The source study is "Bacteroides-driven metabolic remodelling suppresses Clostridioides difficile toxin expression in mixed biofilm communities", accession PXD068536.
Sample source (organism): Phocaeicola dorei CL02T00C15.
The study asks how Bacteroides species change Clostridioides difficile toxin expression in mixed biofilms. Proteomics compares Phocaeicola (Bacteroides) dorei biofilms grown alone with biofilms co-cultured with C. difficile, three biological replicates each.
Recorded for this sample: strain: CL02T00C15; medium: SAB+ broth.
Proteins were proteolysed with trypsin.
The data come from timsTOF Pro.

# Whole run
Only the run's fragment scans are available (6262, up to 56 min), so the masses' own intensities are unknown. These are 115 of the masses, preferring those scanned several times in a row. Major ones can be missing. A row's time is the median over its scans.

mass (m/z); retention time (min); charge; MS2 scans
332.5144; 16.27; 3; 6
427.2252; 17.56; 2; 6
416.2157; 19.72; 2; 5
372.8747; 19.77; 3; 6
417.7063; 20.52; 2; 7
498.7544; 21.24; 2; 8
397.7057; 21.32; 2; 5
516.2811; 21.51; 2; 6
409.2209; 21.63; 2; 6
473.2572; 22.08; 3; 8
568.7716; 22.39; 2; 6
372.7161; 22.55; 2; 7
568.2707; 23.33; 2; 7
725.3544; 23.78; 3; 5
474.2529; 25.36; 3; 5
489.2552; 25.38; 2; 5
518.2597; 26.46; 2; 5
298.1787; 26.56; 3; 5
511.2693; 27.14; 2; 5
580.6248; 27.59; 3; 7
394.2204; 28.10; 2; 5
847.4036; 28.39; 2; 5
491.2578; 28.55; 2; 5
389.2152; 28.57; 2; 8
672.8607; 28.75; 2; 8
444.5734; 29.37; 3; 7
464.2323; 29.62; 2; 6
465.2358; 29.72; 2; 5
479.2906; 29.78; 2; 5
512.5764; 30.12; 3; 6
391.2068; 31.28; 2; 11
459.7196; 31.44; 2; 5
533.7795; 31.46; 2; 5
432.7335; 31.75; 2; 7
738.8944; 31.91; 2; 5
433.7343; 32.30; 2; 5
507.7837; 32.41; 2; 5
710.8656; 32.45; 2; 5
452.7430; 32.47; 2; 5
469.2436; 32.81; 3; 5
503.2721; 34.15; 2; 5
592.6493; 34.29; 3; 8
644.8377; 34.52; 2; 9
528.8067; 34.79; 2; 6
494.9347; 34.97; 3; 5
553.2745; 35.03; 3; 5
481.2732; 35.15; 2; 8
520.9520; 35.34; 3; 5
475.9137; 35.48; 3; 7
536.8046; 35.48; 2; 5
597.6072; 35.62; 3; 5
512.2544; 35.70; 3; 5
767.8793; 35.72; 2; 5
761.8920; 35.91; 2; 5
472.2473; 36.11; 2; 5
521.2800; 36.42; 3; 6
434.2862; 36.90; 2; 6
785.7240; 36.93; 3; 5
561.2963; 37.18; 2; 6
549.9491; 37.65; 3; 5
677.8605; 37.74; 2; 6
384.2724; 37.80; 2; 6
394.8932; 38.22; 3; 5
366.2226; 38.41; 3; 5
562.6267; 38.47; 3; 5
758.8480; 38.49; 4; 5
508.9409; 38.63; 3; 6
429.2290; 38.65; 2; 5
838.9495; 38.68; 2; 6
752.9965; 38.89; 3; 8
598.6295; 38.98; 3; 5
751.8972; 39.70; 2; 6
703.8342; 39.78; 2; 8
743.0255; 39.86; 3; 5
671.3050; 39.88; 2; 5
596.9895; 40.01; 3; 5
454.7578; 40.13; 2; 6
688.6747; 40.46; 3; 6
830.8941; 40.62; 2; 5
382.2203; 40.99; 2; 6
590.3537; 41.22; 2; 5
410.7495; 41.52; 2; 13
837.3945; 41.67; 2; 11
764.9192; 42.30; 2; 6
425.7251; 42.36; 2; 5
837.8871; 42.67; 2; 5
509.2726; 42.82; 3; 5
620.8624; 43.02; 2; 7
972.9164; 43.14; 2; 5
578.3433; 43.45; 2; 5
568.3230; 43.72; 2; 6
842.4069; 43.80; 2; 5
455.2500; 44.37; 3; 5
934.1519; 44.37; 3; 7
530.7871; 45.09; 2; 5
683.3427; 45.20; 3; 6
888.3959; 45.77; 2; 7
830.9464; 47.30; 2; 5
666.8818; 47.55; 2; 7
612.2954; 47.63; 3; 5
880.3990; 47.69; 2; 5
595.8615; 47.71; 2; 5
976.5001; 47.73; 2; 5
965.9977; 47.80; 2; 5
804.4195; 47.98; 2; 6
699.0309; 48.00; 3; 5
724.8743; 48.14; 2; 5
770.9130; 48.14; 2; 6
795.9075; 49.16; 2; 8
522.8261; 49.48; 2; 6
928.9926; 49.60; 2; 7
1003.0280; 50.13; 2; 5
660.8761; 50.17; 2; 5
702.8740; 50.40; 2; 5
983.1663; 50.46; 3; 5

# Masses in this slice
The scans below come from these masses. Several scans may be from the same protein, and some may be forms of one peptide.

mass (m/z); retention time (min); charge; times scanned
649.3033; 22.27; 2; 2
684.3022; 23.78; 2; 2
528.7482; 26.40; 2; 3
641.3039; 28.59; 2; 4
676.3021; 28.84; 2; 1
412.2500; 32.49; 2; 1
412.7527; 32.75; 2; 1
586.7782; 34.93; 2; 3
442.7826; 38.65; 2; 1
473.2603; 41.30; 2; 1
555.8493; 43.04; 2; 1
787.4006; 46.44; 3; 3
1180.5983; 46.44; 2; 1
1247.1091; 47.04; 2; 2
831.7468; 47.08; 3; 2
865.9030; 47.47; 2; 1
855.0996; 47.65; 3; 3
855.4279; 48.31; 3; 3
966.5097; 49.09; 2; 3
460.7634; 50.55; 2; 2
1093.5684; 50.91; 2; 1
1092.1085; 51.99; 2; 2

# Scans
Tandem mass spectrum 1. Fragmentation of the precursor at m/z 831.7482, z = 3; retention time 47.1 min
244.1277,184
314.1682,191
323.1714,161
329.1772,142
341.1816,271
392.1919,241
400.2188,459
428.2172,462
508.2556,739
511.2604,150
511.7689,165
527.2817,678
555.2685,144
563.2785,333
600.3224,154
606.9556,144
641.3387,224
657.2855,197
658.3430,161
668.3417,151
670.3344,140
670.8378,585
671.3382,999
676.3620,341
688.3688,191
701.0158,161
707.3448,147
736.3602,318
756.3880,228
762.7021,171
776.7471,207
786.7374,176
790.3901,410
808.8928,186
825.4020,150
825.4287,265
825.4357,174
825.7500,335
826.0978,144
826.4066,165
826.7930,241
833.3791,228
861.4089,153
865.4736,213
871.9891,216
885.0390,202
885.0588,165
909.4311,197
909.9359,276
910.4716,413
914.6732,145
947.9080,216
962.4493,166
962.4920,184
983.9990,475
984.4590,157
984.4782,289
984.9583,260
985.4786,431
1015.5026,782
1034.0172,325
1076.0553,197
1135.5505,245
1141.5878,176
Fragment assignments:
790.39 y7
1015.50 y9 +PQ
508.26 y9^2+
670.84 y12^2+ +PDL
736.36 y13^2+ +M
909.43 y17^2+
329.18 b3 +NTI
400.22 b4 +A
563.28 b5 +Y
676.36 b6 +I
1135.55 b11-H2O
825.75 parent-H2O^3+
909.94 y17^2+ iso1
Proposed peptides:
#1 NTIAYITTGSMPDLPQAEEQVSK (highly likely)
Protein: Peptidase S41 (DWW04_19670, A0A076IJ99)

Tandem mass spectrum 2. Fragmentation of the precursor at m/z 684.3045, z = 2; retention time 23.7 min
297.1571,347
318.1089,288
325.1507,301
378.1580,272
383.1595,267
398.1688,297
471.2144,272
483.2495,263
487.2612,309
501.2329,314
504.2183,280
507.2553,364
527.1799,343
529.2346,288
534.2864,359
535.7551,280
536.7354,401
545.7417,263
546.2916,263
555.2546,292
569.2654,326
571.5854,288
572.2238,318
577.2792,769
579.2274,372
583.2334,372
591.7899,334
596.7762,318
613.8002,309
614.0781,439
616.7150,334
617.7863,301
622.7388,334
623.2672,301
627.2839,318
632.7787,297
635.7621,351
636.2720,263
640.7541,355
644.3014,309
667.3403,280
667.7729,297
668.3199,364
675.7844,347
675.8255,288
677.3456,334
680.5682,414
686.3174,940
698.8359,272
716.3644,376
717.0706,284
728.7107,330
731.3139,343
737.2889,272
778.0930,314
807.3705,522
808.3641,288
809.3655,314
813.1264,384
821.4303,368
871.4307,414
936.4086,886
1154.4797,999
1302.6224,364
Fragment assignments:
807.37 y6
936.41 y7 +E
1154.48 y9 +AM[+15.9949]
627.28 y10^2+ +V
529.23 y4-H2O
675.78 parent-NH3^2+
Proposed peptides:
#1 NVAM[+15.9949]EPYQDER (highly likely)
Protein: Peptidase S41 (DWW04_19670, A0A076IJ99)

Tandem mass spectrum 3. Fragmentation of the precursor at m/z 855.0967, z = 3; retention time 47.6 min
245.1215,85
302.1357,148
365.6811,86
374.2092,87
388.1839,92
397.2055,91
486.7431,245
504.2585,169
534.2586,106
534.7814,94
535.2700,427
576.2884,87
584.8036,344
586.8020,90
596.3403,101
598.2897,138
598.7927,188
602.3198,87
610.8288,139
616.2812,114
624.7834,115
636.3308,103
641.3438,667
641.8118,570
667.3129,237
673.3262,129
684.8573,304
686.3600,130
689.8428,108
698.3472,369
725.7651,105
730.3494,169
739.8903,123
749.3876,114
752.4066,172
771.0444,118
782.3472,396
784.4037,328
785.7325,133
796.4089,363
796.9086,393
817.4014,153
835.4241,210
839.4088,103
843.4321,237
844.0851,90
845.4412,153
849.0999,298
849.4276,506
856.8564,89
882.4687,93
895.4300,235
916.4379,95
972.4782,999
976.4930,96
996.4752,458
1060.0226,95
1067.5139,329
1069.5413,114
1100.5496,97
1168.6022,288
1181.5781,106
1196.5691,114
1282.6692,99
Fragment assignments:
504.26 y4
667.31 y5 +Y
782.35 y6 +D
895.43 y7 +I
996.48 y8 +T
1067.51 y9 +A
534.26 y9^2+
598.29 y10^2+ +Q
641.81 y11^2+ +S
698.35 y12^2+ +I
796.41 y14^2+ +PV
1060.02 y19^2+
817.40 y22^3+ +PYA
374.21 b3 +LPY
673.33 b6 +ANN
730.35 b7 +G
843.43 b8 +L
972.48 b9 +E
1069.54 b10 +P
1168.60 b11 +V
689.84 y12-NH3^2+
849.10 parent-H2O^3+
849.43 parent-NH3^3+
388.18 int. SQAT
397.21 int. GLEP
596.34 int. PVISQA
598.79 y10^2+ iso1
796.91 y14^2+ iso1
Proposed peptides:
#1 LPYANNGLEPVISQATIDYHYGK (highly likely)
#2 PLYANNGLEPVISQATIDYHYGK (less likely)
These differ by one swap of neighbours.
Protein: Superoxide dismutase (F2Y61_13745, A0A5M5ZWD9)

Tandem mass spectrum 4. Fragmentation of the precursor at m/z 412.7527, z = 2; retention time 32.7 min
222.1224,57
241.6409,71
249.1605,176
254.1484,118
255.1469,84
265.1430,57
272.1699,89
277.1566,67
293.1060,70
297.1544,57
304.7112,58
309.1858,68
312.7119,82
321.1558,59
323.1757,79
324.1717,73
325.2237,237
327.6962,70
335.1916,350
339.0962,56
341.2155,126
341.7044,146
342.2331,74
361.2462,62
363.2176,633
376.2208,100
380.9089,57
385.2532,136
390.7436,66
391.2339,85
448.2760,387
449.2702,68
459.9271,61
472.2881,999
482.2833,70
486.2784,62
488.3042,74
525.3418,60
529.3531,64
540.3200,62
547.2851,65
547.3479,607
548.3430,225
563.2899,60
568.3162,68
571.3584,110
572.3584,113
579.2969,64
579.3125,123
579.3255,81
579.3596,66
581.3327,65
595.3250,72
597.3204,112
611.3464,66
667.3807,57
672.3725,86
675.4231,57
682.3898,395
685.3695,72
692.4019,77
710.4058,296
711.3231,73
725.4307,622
Fragment assignments:
335.19 y3 +TSK
448.28 y4 +L
547.35 y5 +V
710.41 y6 +Y
277.16 b2 +LY
376.22 b3 +V
692.40 y6-H2O
249.16 a2
Proposed peptides:
#1 LYVLTSK via the M+1 peak (highly likely)
Protein: Peptidase S41 (DWW04_19670, A0A076IJ99)

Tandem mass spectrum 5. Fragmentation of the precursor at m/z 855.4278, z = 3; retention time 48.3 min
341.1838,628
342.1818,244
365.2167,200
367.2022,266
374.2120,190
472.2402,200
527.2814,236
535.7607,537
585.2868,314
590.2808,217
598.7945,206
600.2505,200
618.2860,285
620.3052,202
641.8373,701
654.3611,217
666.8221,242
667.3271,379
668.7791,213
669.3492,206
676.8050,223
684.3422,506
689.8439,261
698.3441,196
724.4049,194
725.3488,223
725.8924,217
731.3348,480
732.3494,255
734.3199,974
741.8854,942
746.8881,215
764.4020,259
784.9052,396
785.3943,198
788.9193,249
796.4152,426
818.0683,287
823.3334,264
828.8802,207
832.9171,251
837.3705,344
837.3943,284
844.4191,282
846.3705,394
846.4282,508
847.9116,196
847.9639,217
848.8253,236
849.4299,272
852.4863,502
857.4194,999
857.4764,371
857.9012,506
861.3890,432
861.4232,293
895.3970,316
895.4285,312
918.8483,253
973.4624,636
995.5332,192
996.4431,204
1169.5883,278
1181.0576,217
Compared with scan 3, the neutral mass is about 0.99 Da heavier. Shared peaks include that scan's b3, y5, y7, y12^2+ and y14^2+. Moved by the same mass: scan 3's b7 to 731.33, b8 to 844.42, b9 to 973.46, b11 to 1169.59.
Fragment assignments:
367.20 y3 +YGK
667.33 y5 +YH
895.43 y7 +ID
698.34 y12^2+
796.42 y14^2+ +PV
374.21 b3 +LPY
731.33 b7
844.42 b8 +L
973.46 b9 +E
1169.59 b11 +PV
1181.06 b21^2+
689.84 y12-NH3^2+
849.43 parent-H2O^3+
Proposed peptides:
#1 LPYANN[+0.9840]GLEPVISQATIDYHYGK (about even)
#2 LPYAN[+0.9840]NGLEPVISQATIDYHYGK (less likely)
The site of the modification is ambiguous.
Protein: Superoxide dismutase (F2Y61_13745, A0A5M5ZWD9)

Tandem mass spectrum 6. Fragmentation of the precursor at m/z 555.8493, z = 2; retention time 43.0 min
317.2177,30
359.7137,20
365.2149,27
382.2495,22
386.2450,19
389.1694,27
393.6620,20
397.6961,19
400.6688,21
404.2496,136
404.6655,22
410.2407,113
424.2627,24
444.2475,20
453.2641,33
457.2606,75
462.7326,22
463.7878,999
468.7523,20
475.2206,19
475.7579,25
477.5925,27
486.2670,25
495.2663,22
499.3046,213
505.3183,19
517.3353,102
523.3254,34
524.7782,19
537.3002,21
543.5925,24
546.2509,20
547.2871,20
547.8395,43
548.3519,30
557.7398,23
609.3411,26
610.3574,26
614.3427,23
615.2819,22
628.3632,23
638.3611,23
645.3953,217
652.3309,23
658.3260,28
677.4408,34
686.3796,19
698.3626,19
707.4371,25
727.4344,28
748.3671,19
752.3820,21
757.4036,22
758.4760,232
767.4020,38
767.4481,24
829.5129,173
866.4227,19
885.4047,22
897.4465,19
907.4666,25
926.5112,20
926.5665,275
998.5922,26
Fragment assignments:
317.22 y3 +IGK
404.25 y4 +S
517.34 y5 +I
645.40 y6 +Q
758.48 y7 +L
829.51 y8 +A
926.57 y9 +P
463.79 y9^2+
499.30 y10^2+ +A
707.44 b7
628.36 y6-NH3
410.24 int. PALQ
523.33 int. PALQI
610.36 int. PALQIS
Proposed peptides:
#1 IAPALQISIGK (almost certain)
Protein: Membrane protein (CE91St7_05280, A0AA37KBU9)

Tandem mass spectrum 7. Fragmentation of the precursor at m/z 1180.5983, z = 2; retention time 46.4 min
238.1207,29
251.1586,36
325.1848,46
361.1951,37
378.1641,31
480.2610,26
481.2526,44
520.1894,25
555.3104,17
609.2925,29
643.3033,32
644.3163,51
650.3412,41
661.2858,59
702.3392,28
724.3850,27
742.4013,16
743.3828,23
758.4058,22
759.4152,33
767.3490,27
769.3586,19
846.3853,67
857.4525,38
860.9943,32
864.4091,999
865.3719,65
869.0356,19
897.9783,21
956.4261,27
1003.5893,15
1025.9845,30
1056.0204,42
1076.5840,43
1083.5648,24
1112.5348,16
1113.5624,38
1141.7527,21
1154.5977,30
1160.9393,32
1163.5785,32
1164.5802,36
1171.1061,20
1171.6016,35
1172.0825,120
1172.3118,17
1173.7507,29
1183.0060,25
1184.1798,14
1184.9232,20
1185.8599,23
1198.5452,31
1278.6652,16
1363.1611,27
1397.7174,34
Fragment assignments:
609.29 y5
767.35 y7 +GT
864.41 y8 +P
1163.58 y11 +SLV
480.26 b4
742.40 b6 +YV
1083.56 b9 +NNL
1397.72 b12 +NSL
846.39 y8-H2O
361.20 b3-H2O
724.39 b6-H2O
1171.60 parent-H2O^2+
1172.08 parent-NH3^2+
378.16 int. TEF
661.29 int. PGTEFE
1164.58 y11 iso1
Proposed peptides:
#1 HLQTYVNNLNSLVPGTEFEGK (highly likely)
Protein: Superoxide dismutase (F2Y61_13745, A0A5M5ZWD9)

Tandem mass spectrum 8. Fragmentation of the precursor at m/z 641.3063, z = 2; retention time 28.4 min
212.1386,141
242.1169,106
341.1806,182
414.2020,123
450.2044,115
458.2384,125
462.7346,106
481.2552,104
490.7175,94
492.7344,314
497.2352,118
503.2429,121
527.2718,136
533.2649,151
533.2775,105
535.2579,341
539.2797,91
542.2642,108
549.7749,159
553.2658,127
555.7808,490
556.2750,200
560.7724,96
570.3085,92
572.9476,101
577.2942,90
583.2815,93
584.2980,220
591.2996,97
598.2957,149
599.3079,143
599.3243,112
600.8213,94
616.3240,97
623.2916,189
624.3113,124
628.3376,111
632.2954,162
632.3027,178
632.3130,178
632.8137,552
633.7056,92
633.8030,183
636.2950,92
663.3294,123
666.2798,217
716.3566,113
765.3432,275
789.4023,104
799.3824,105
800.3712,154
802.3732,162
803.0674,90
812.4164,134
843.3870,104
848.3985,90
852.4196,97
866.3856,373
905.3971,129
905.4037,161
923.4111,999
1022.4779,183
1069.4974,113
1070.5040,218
Fragment assignments:
450.20 y4
666.28 y6 +TD
765.34 y7 +V
866.39 y8 +T
923.41 y9 +G
1022.48 y10 +V
616.32 b7
848.40 y8-H2O
905.40 y9-H2O
553.27 y11-H2O^2+
242.12 b3-H2O
341.18 b4-H2O
632.30 parent-H2O^2+
Proposed peptides:
#1 GTTVGTVTDMDGK (almost certain)
Protein: TonB-dependent receptor (RVH45_12800, A0AAE4S272)

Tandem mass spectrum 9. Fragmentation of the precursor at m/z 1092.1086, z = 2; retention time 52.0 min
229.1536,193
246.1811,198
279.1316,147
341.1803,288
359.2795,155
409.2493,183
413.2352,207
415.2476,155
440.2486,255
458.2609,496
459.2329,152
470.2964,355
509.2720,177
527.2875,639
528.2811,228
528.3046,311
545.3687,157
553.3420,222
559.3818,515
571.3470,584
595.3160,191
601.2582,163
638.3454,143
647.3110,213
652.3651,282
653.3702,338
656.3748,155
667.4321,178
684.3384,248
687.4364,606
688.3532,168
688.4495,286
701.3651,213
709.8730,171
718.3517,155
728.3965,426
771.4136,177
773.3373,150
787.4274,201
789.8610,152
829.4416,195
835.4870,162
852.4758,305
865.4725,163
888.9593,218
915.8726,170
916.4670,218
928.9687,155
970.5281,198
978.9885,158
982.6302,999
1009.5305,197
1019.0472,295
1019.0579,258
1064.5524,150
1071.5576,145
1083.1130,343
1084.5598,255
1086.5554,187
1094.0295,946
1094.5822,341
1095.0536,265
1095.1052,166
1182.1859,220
Fragment assignments:
246.18 y2 +VK
559.38 y5 +SIL
687.44 y7 +GA
982.63 y10 +PVV
458.26 b5
571.35 b6 +I
787.43 b8 +SE
916.47 b9 +E
229.15 y2-NH3
341.18 b4-H2O
440.25 b5-H2O
553.34 b6-H2O
1083.11 parent-H2O^2+
Proposed peptides:
#1 VTGTVISEEDGLPVVGASILVK (highly likely)
Protein: TonB-dependent receptor (RVH45_12800, A0AAE4S272)

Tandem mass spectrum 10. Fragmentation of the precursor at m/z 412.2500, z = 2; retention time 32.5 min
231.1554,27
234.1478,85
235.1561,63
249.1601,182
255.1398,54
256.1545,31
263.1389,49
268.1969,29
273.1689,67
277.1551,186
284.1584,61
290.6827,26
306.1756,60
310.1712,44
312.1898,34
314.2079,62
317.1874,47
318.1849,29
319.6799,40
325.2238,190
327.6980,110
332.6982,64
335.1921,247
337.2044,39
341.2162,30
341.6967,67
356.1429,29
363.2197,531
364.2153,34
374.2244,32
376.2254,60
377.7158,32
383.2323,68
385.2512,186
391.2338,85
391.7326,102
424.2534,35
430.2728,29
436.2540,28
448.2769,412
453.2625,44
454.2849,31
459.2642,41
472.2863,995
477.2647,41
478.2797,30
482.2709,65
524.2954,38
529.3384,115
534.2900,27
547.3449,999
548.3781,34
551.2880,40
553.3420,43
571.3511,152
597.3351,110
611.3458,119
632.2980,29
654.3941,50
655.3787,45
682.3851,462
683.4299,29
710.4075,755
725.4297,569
Fragment assignments:
234.15 y2 +SK
335.19 y3 +T
448.28 y4 +L
547.34 y5 +V
710.41 y6 +Y
277.16 b2 +LY
376.23 b3 +V
529.34 y5-H2O
249.16 a2
314.21 int. VLT
Proposed peptides:
#1 LYVLTSK (almost certain)
Protein: Peptidase S41 (DWW04_19670, A0A076IJ99)

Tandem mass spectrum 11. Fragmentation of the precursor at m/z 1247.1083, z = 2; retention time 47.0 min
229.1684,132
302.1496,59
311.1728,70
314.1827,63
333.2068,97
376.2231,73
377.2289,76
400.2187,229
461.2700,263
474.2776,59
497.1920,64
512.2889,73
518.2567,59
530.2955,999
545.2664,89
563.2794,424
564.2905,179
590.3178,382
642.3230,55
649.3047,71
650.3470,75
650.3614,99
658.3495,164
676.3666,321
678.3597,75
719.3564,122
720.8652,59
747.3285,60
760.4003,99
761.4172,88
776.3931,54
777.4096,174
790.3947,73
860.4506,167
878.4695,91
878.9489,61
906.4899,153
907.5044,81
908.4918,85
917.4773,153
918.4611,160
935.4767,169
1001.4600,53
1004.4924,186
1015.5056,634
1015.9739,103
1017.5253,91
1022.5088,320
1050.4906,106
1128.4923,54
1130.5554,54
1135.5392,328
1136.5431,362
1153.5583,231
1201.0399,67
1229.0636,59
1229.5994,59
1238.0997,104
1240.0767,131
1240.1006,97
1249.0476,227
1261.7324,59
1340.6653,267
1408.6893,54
The same neutral mass as scan 1, in a different charge state and at about the same time. Recurring here: that scan's b4, b5, b6, y7 and y9.
Fragment assignments:
333.21 y3 +VSK
461.27 y4 +Q
590.32 y5 +E
719.36 y6 +E
790.39 y7 +A
918.46 y8 +Q
1015.51 y9 +P
1340.67 y12 +PDL
400.22 b4
563.28 b5 +Y
676.37 b6 +I
777.41 b7 +T
878.47 b8 +T
935.48 b9 +G
1022.51 b10 +S
1153.56 b11 +M
1130.56 y21-H2O^2+
311.17 b3-H2O
545.27 b5-H2O
658.35 b6-H2O
760.40 b7-NH3
860.45 b8-H2O
917.48 b9-H2O
1004.49 b10-H2O
1135.54 b11-H2O
1136.54 b11-NH3
1238.10 parent-H2O^2+
Proposed peptides:
#1 NTIAYITTGSMPDLPQAEEQVSK (almost certain)
Protein: Peptidase S41 (DWW04_19670, A0A076IJ99)

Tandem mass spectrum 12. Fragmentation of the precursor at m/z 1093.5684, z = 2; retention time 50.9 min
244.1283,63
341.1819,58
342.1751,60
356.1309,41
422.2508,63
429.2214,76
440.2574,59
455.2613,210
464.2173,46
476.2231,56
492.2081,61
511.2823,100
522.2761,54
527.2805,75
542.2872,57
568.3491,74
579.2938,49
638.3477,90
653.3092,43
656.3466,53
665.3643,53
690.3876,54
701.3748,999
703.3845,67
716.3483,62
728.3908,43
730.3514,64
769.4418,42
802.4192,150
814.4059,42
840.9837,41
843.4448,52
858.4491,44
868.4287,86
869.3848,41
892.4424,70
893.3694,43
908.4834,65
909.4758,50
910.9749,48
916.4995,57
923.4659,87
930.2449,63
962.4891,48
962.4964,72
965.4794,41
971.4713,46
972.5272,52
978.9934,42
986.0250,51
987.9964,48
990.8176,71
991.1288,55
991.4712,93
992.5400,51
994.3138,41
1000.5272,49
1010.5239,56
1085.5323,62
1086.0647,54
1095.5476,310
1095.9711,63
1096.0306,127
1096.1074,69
Fragment assignments:
701.37 y6
802.42 y7 +T
342.18 b3 +NNL
455.26 b4 +I
568.35 b5 +I
843.44 b8 +SGM
638.35 b6-NH3
Proposed peptides:
#1 NNLIISGMGGVNTLTPPAFNR (highly likely)
Protein: Membrane protein (CE91St7_05280, A0AA37KBU9)

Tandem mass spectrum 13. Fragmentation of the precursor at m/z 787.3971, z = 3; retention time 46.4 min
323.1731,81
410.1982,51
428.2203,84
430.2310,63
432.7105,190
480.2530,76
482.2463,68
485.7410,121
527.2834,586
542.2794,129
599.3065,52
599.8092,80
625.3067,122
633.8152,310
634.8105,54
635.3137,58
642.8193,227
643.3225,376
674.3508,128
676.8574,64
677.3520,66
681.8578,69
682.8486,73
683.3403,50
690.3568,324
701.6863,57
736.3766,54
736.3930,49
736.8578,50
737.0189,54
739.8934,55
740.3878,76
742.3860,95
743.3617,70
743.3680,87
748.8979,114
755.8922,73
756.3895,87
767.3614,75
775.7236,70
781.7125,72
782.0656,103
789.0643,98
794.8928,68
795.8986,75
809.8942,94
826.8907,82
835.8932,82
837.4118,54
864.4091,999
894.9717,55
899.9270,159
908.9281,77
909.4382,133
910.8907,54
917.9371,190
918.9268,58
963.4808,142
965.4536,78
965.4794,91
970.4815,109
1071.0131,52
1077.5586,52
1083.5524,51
The same neutral mass as scan 7, at another charge and at about the same time. The peaks in common include scan 7's b4, b6, b9, y7 and y8.
Fragment assignments:
767.36 y7
864.41 y8 +P
432.71 y8^2+
963.48 y9 +V
482.25 y9^2+
809.89 y15^2+
480.25 b4
643.32 b5 +Y
742.39 b6 +V
970.48 b8 +NN
485.74 b8^2+
1083.55 b9 +L
542.28 b9^2+
599.31 b10^2+ +N
642.82 b11^2+ +S
748.90 b13^2+ +LV
625.31 b5-H2O
633.82 b11-H2O^2+
690.36 b12-H2O^2+
739.89 b13-H2O^2+
740.39 b13-NH3^2+
781.71 parent-NH3^3+
Proposed peptides:
#1 HLQTYVNNLNSLVPGTEFEGK (almost certain)
Protein: Superoxide dismutase (F2Y61_13745, A0A5M5ZWD9)

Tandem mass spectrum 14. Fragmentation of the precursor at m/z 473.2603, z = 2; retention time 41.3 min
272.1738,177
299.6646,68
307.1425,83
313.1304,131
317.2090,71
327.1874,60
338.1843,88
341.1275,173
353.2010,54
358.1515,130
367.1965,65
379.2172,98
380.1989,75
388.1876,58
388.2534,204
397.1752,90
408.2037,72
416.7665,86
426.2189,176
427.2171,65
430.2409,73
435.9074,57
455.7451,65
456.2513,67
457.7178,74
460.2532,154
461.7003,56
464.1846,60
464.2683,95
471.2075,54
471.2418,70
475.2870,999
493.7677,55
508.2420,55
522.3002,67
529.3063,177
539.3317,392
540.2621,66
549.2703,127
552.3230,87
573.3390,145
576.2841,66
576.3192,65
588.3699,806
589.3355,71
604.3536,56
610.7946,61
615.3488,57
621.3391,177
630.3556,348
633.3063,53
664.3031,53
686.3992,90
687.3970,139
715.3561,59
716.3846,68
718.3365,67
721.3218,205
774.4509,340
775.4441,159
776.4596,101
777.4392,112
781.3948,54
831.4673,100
Fragment assignments:
388.25 y4
475.29 y5 +S
588.37 y6 +I
774.45 y7 +W
358.15 b3 +GNW
471.24 b4 +I
379.22 y7-NH3^2+
341.13 b3-NH3
540.26 b5-H2O
781.39 b8-H2O
Proposed peptides:
#1 GNWISAIGK (almost certain)
Protein: Peptidase S41 (DWW04_19670, A0A076IJ99)

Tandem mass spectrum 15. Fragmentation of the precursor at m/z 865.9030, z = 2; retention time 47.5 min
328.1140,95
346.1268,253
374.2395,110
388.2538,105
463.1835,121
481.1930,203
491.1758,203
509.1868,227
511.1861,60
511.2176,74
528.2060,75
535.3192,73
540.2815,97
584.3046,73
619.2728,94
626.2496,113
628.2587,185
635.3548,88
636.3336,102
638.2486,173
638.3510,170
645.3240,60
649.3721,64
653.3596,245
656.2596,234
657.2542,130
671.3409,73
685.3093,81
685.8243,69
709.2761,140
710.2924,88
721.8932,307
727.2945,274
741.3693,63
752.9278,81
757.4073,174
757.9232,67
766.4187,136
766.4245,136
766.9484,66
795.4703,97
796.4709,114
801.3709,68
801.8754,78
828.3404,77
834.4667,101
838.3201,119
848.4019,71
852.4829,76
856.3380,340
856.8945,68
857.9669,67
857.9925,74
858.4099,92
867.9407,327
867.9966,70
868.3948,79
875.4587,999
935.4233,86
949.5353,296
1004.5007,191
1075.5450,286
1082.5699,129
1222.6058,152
Fragment assignments:
388.25 y3 +LQK
535.32 y4 +F
649.37 y5 +N
875.46 y7 +PE
1004.50 y8 +E
1075.55 y9 +A
1222.61 y10 +F
801.37 y13^2+ +TDY
346.13 b3 +ETD
509.19 b4 +Y
656.26 b5 +F
727.29 b6 +A
856.34 b7 +E
328.11 b3-H2O
491.18 b4-H2O
638.25 b5-H2O
709.28 b6-H2O
838.32 b7-H2O
481.19 a4
628.26 a5
828.34 a7
856.89 parent-H2O^2+
511.22 int. YFAE
801.88 y13^2+ iso1
Proposed peptides:
#1 ETDYFAEPENFLQK (almost certain)
Protein: Peptidase S41 (DWW04_19670, A0A076IJ99)

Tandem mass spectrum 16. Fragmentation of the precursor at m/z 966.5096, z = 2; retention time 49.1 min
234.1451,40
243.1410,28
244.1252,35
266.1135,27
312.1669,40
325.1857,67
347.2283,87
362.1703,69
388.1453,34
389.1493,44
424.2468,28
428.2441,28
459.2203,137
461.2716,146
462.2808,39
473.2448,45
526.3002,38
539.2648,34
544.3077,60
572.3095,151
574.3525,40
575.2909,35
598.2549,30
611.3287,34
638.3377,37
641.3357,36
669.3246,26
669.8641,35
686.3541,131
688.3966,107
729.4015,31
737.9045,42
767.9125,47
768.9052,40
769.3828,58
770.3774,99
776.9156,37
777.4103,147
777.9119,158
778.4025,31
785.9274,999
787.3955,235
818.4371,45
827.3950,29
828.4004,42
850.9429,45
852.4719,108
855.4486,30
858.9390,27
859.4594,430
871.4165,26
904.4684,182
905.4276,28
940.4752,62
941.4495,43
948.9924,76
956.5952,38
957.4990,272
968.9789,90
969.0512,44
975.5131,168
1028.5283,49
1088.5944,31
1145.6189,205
Fragment assignments:
234.15 y2 +SK
347.23 y3 +L
461.27 y4 +N
574.35 y5 +L
688.40 y6 +N
904.47 y8 +SE
975.51 y9 +A
1088.59 y10 +L
1145.62 y11 +G
785.93 y15^2+
859.46 y16^2+ +F
362.17 b3 +VDF
459.22 b4 +P
572.31 b5 +L
686.35 b6 +N
787.40 b7 +T
957.50 b9 +GL
1028.53 b10 +A
776.92 y15-H2O^2+
777.41 y15-NH3^2+
850.94 y16-NH3^2+
669.32 b6-NH3
769.38 b7-H2O
770.38 b7-NH3
827.40 b8-NH3
940.48 b9-NH3
325.19 int. PLN
777.91 y15-NH3^2+ iso1
Proposed peptides:
#1 VDFPLNTGLASENLNLSK (almost certain)
Protein: Peptidase S41 (DWW04_19670, A0A076IJ99)

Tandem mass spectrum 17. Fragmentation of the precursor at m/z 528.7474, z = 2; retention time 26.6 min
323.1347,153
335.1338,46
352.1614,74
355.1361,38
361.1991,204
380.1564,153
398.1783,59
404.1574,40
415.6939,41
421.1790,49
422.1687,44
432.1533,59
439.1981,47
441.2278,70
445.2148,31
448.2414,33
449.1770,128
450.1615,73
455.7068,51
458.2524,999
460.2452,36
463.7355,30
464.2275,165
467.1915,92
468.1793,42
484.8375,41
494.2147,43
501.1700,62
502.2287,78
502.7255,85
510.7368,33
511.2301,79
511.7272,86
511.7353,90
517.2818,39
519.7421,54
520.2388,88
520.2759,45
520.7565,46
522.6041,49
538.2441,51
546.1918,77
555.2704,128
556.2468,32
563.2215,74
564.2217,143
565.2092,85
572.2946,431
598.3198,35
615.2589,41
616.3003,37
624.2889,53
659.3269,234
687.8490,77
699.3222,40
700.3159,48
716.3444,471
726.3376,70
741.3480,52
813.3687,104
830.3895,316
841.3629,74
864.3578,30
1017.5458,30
Fragment assignments:
361.20 y2 +WR
458.25 y3 +P
572.29 y4 +N
659.33 y5 +S
716.34 y6 +G
830.39 y7 +N
415.69 y7^2+
464.23 y8^2+ +P
441.23 y3-NH3
555.27 y4-NH3
699.32 y6-NH3
813.37 y7-NH3
455.71 y8-NH3^2+
323.13 b3-H2O
380.16 b4-H2O
467.19 b5-H2O
468.18 b5-NH3
864.36 b8-H2O
519.74 parent-H2O^2+
520.24 parent-NH3^2+
Proposed peptides:
#1 EPNGSNPWR (almost certain)
Protein: Superoxide dismutase (F2Y61_13745, A0A5M5ZWD9)

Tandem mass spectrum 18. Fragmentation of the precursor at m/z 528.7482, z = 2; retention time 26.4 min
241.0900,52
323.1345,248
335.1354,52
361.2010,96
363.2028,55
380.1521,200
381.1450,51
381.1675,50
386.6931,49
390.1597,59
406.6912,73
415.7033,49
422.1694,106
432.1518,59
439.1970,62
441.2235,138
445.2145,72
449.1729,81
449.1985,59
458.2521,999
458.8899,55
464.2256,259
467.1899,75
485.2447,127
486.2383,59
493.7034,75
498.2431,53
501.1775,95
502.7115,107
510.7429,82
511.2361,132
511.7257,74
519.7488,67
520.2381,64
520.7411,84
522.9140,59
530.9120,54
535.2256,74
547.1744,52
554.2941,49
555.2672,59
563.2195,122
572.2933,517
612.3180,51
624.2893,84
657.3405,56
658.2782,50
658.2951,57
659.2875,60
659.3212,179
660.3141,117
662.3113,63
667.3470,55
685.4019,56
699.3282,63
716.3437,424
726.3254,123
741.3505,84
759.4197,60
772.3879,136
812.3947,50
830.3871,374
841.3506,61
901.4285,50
Same precursor as scan 17 and at about the same time. Recurring here: scan 17's y2, y3, y4, y5, y6, y7, y7^2+ and y8^2+.
Fragment assignments:
361.20 y2 +WR
458.25 y3 +P
572.29 y4 +N
659.32 y5 +S
716.34 y6 +G
830.39 y7 +N
415.70 y7^2+
464.23 y8^2+ +P
441.22 y3-NH3
555.27 y4-NH3
699.33 y6-NH3
812.39 y7-H2O
406.69 y7-H2O^2+
323.13 b3-H2O
380.15 b4-H2O
381.15 b4-NH3
467.19 b5-H2O
519.75 parent-H2O^2+
520.24 parent-NH3^2+
Proposed peptides:
#1 EPNGSNPWR (almost certain)
Protein: Superoxide dismutase (F2Y61_13745, A0A5M5ZWD9)

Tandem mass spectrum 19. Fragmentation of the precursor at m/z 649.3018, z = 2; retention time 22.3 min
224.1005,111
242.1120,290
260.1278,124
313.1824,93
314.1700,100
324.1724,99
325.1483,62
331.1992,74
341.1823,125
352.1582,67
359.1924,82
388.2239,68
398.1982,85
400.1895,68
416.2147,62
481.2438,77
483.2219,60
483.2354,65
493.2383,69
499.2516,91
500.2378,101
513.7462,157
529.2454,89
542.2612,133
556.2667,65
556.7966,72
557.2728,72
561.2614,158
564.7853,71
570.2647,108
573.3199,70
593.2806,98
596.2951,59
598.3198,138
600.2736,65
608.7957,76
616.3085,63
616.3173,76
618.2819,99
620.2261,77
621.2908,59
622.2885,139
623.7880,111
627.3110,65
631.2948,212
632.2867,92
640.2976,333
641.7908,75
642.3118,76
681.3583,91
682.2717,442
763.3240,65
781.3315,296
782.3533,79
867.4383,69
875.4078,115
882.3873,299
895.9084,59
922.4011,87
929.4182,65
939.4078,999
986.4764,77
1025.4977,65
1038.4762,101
Relative to scan 8, the neutral mass is about 15.99 Da heavier. Moved by the same mass: that scan's y6 to 682.27, y8 to 882.39, y9 to 939.41, y10 to 1038.48.
Fragment assignments:
682.27 y6
882.39 y8 +TV
939.41 y9 +G
1038.48 y10 +V
570.26 y11^2+ +T
359.19 b4
416.21 b5 +G
763.32 y7-H2O
875.41 y9-CH4SO
561.26 y11-H2O^2+
242.11 b3-H2O
341.18 b4-H2O
499.25 b6-H2O
598.32 b7-H2O
331.20 a4
640.30 parent-H2O^2+
Proposed peptides:
#1 GTTVGTVTDM[+15.9949]DGK (almost certain)
Protein: TonB-dependent receptor (RVH45_12800, A0AAE4S272)

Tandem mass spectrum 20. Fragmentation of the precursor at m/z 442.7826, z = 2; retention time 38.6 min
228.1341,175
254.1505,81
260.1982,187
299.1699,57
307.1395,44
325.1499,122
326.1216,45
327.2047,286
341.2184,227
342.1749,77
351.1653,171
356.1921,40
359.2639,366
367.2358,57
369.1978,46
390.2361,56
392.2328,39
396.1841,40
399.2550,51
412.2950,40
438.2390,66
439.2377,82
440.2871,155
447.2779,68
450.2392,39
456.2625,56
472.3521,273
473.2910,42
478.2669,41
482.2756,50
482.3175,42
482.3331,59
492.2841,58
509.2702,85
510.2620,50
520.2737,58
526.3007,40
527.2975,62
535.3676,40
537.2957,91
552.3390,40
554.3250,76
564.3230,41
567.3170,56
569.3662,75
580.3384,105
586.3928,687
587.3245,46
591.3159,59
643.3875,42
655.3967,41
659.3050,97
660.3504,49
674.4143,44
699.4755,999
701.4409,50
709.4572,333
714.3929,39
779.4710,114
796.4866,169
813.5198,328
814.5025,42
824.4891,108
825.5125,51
Fragment assignments:
260.20 y2 +LK
359.26 y3 +V
472.35 y4 +I
586.39 y5 +N
699.48 y6 +L
813.52 y7 +N
299.17 b3 +ANL
526.30 b5 +NI
569.37 y5-NH3
796.49 y7-NH3
396.18 b4-NH3
509.27 b5-NH3
228.13 int. NL
327.20 int. NIV
341.22 int. LNI
342.17 int. NLN
440.29 int. LNIV
Proposed peptides:
#1 ANLNIVLK (almost certain)
Protein: TonB-dependent receptor (RVH45_12800, A0AAE4S272)

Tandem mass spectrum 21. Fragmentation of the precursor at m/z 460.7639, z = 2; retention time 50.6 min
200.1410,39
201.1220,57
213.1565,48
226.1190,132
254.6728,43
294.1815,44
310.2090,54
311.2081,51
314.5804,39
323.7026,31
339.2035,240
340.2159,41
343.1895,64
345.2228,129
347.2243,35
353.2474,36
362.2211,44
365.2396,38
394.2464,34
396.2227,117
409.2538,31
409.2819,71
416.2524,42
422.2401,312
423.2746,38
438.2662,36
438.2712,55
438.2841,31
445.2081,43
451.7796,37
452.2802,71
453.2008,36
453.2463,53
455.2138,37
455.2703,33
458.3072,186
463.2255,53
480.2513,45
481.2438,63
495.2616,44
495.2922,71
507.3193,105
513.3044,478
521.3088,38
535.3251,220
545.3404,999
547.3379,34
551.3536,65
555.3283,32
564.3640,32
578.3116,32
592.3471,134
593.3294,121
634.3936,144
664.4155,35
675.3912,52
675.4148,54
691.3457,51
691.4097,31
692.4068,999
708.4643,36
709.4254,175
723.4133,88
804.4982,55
Fragment assignments:
345.22 y3 +LGR
458.31 y4 +L
545.34 y5 +S
692.41 y6 +F
445.21 b4-H2O
201.12 a2
Proposed peptides:
#1 IDFSLLGR (almost certain)
Protein: Multidrug-efflux transporter (RVH45_14310, A0AAE4LU84)

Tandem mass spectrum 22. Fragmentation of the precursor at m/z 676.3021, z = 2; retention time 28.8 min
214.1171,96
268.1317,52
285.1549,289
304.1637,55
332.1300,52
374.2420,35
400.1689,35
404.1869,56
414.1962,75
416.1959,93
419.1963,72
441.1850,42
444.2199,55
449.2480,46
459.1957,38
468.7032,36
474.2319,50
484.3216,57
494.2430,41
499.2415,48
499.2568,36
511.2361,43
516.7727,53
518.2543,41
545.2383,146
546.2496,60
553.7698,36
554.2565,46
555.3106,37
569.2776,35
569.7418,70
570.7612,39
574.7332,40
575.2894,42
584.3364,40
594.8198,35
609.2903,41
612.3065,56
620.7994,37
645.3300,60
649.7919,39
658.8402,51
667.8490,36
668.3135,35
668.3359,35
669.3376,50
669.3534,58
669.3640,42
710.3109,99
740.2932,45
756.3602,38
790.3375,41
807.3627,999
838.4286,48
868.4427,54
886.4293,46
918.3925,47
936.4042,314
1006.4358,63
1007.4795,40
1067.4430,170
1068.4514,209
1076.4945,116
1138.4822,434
Relative to scan 2, the neutral mass is about 16.00 Da lighter. Recurring here: that scan's y6 and y7. Moved by the same mass: that scan's y9 to 1138.48.
Fragment assignments:
304.16 y2 +ER
710.31 y5 +YQD
807.36 y6 +P
404.19 y6^2+
936.40 y7 +E
468.70 y7^2+
1067.44 y8 +M
1138.48 y9 +A
569.74 y9^2+
214.12 b2 +NV
285.15 b3 +A
416.20 b4 +M
545.24 b5 +E
790.34 y6-NH3
918.39 y7-H2O
268.13 b3-NH3
332.13 int. AME
1068.45 y8 iso1
Proposed peptides:
#1 NVAMEPYQDER (almost certain)
Protein: Peptidase S41 (DWW04_19670, A0A076IJ99)

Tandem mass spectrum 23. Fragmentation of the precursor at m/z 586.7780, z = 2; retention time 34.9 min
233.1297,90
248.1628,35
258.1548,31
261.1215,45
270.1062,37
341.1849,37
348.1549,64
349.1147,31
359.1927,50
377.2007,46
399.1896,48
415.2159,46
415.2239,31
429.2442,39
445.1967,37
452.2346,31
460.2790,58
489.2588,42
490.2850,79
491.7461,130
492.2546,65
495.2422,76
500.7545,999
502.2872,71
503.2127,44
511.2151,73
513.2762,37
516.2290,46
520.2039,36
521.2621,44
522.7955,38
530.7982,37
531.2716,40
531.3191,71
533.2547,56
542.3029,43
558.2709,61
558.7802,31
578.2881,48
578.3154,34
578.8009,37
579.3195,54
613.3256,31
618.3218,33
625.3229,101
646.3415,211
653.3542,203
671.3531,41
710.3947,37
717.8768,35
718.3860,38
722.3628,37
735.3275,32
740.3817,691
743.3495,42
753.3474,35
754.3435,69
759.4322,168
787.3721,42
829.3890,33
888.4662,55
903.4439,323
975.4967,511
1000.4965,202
Fragment assignments:
248.16 y2 +TK
377.20 y3 +E
490.29 y4 +I
653.35 y5 +Y
740.38 y6 +S
903.44 y7 +Y
452.23 y7^2+
1000.50 y8 +P
500.75 y8^2+
558.27 y9^2+ +D
270.11 b3 +GDP
520.20 b5 +YS
359.19 y3-H2O
722.36 y6-H2O
491.75 y8-H2O^2+
233.13 int. PY-CO
261.12 int. PY
348.15 int. PYS
511.22 int. PYSY
753.35 int. PYSYIE
Proposed peptides:
#1 GDPYSYIETK (almost certain)
Protein: Peptidase S41 (DWW04_19670, A0A076IJ99)

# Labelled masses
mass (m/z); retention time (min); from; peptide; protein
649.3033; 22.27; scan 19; GTTVGTVTDM[+15.9949]DGK; TonB-dependent receptor (A0AAE4S272)
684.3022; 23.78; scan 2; NVAM[+15.9949]EPYQDER; Peptidase S41 (A0A076IJ99)
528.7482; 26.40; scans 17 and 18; EPNGSNPWR; Superoxide dismutase (A0A5M5ZWD9)
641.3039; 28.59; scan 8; GTTVGTVTDMDGK; TonB-dependent receptor (A0AAE4S272)
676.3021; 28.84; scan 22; NVAMEPYQDER; Peptidase S41 (A0A076IJ99)
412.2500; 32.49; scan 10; LYVLTSK; Peptidase S41 (A0A076IJ99)
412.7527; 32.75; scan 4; LYVLTSK via the M+1 peak; Peptidase S41 (A0A076IJ99)
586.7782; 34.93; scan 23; GDPYSYIETK; Peptidase S41 (A0A076IJ99)
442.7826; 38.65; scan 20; ANLNIVLK; TonB-dependent receptor (A0AAE4S272)
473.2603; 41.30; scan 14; GNWISAIGK; Peptidase S41 (A0A076IJ99)
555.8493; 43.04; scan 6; IAPALQISIGK; Membrane protein (A0AA37KBU9)
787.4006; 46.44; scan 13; HLQTYVNNLNSLVPGTEFEGK; Superoxide dismutase (A0A5M5ZWD9)
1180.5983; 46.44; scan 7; HLQTYVNNLNSLVPGTEFEGK; Superoxide dismutase (A0A5M5ZWD9)
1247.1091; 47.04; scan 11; NTIAYITTGSMPDLPQAEEQVSK; Peptidase S41 (A0A076IJ99)
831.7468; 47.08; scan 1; NTIAYITTGSMPDLPQAEEQVSK; Peptidase S41 (A0A076IJ99)
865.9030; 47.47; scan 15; ETDYFAEPENFLQK; Peptidase S41 (A0A076IJ99)
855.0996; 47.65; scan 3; LPYANNGLEPVISQATIDYHYGK; Superoxide dismutase (A0A5M5ZWD9)
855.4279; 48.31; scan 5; LPYANN[+0.9840]GLEPVISQATIDYHYGK (site uncertain); Superoxide dismutase (A0A5M5ZWD9)
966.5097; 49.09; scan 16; VDFPLNTGLASENLNLSK; Peptidase S41 (A0A076IJ99)
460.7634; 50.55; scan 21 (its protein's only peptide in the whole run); IDFSLLGR; Multidrug-efflux transporter (A0AAE4LU84) (rests on one peptide)
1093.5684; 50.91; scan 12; NNLIISGMGGVNTLTPPAFNR; Membrane protein (A0AA37KBU9)
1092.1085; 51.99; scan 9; VTGTVISEEDGLPVVGASILVK; TonB-dependent receptor (A0AAE4S272)

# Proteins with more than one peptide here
- Scans 1, 2, 4, 10, 11, 14, 15, 16, 22 and 23: 7 peptides of Peptidase S41 (DWW04_19670, A0A076IJ99). These scans cover residues 57-70, 81-90, 144-152, 304-328, 361-371 and 424-446 of its 465 residues.
- Scans 3, 5, 7, 13, 17 and 18: 3 peptides of Superoxide dismutase (F2Y61_13745, A0A5M5ZWD9). These scans cover residues 20-63 and 153-161 of its 205 residues.
- Scans 6 and 12: 2 peptides of Membrane protein (CE91St7_05280, A0AA37KBU9). These scans cover residues 82-92 and 374-394 of its 401 residues.
- Scans 8, 9, 19 and 20: 3 peptides of TonB-dependent receptor (RVH45_12800, A0AAE4S272). These scans cover residues 26-60 and 89-96 of its 1062 residues.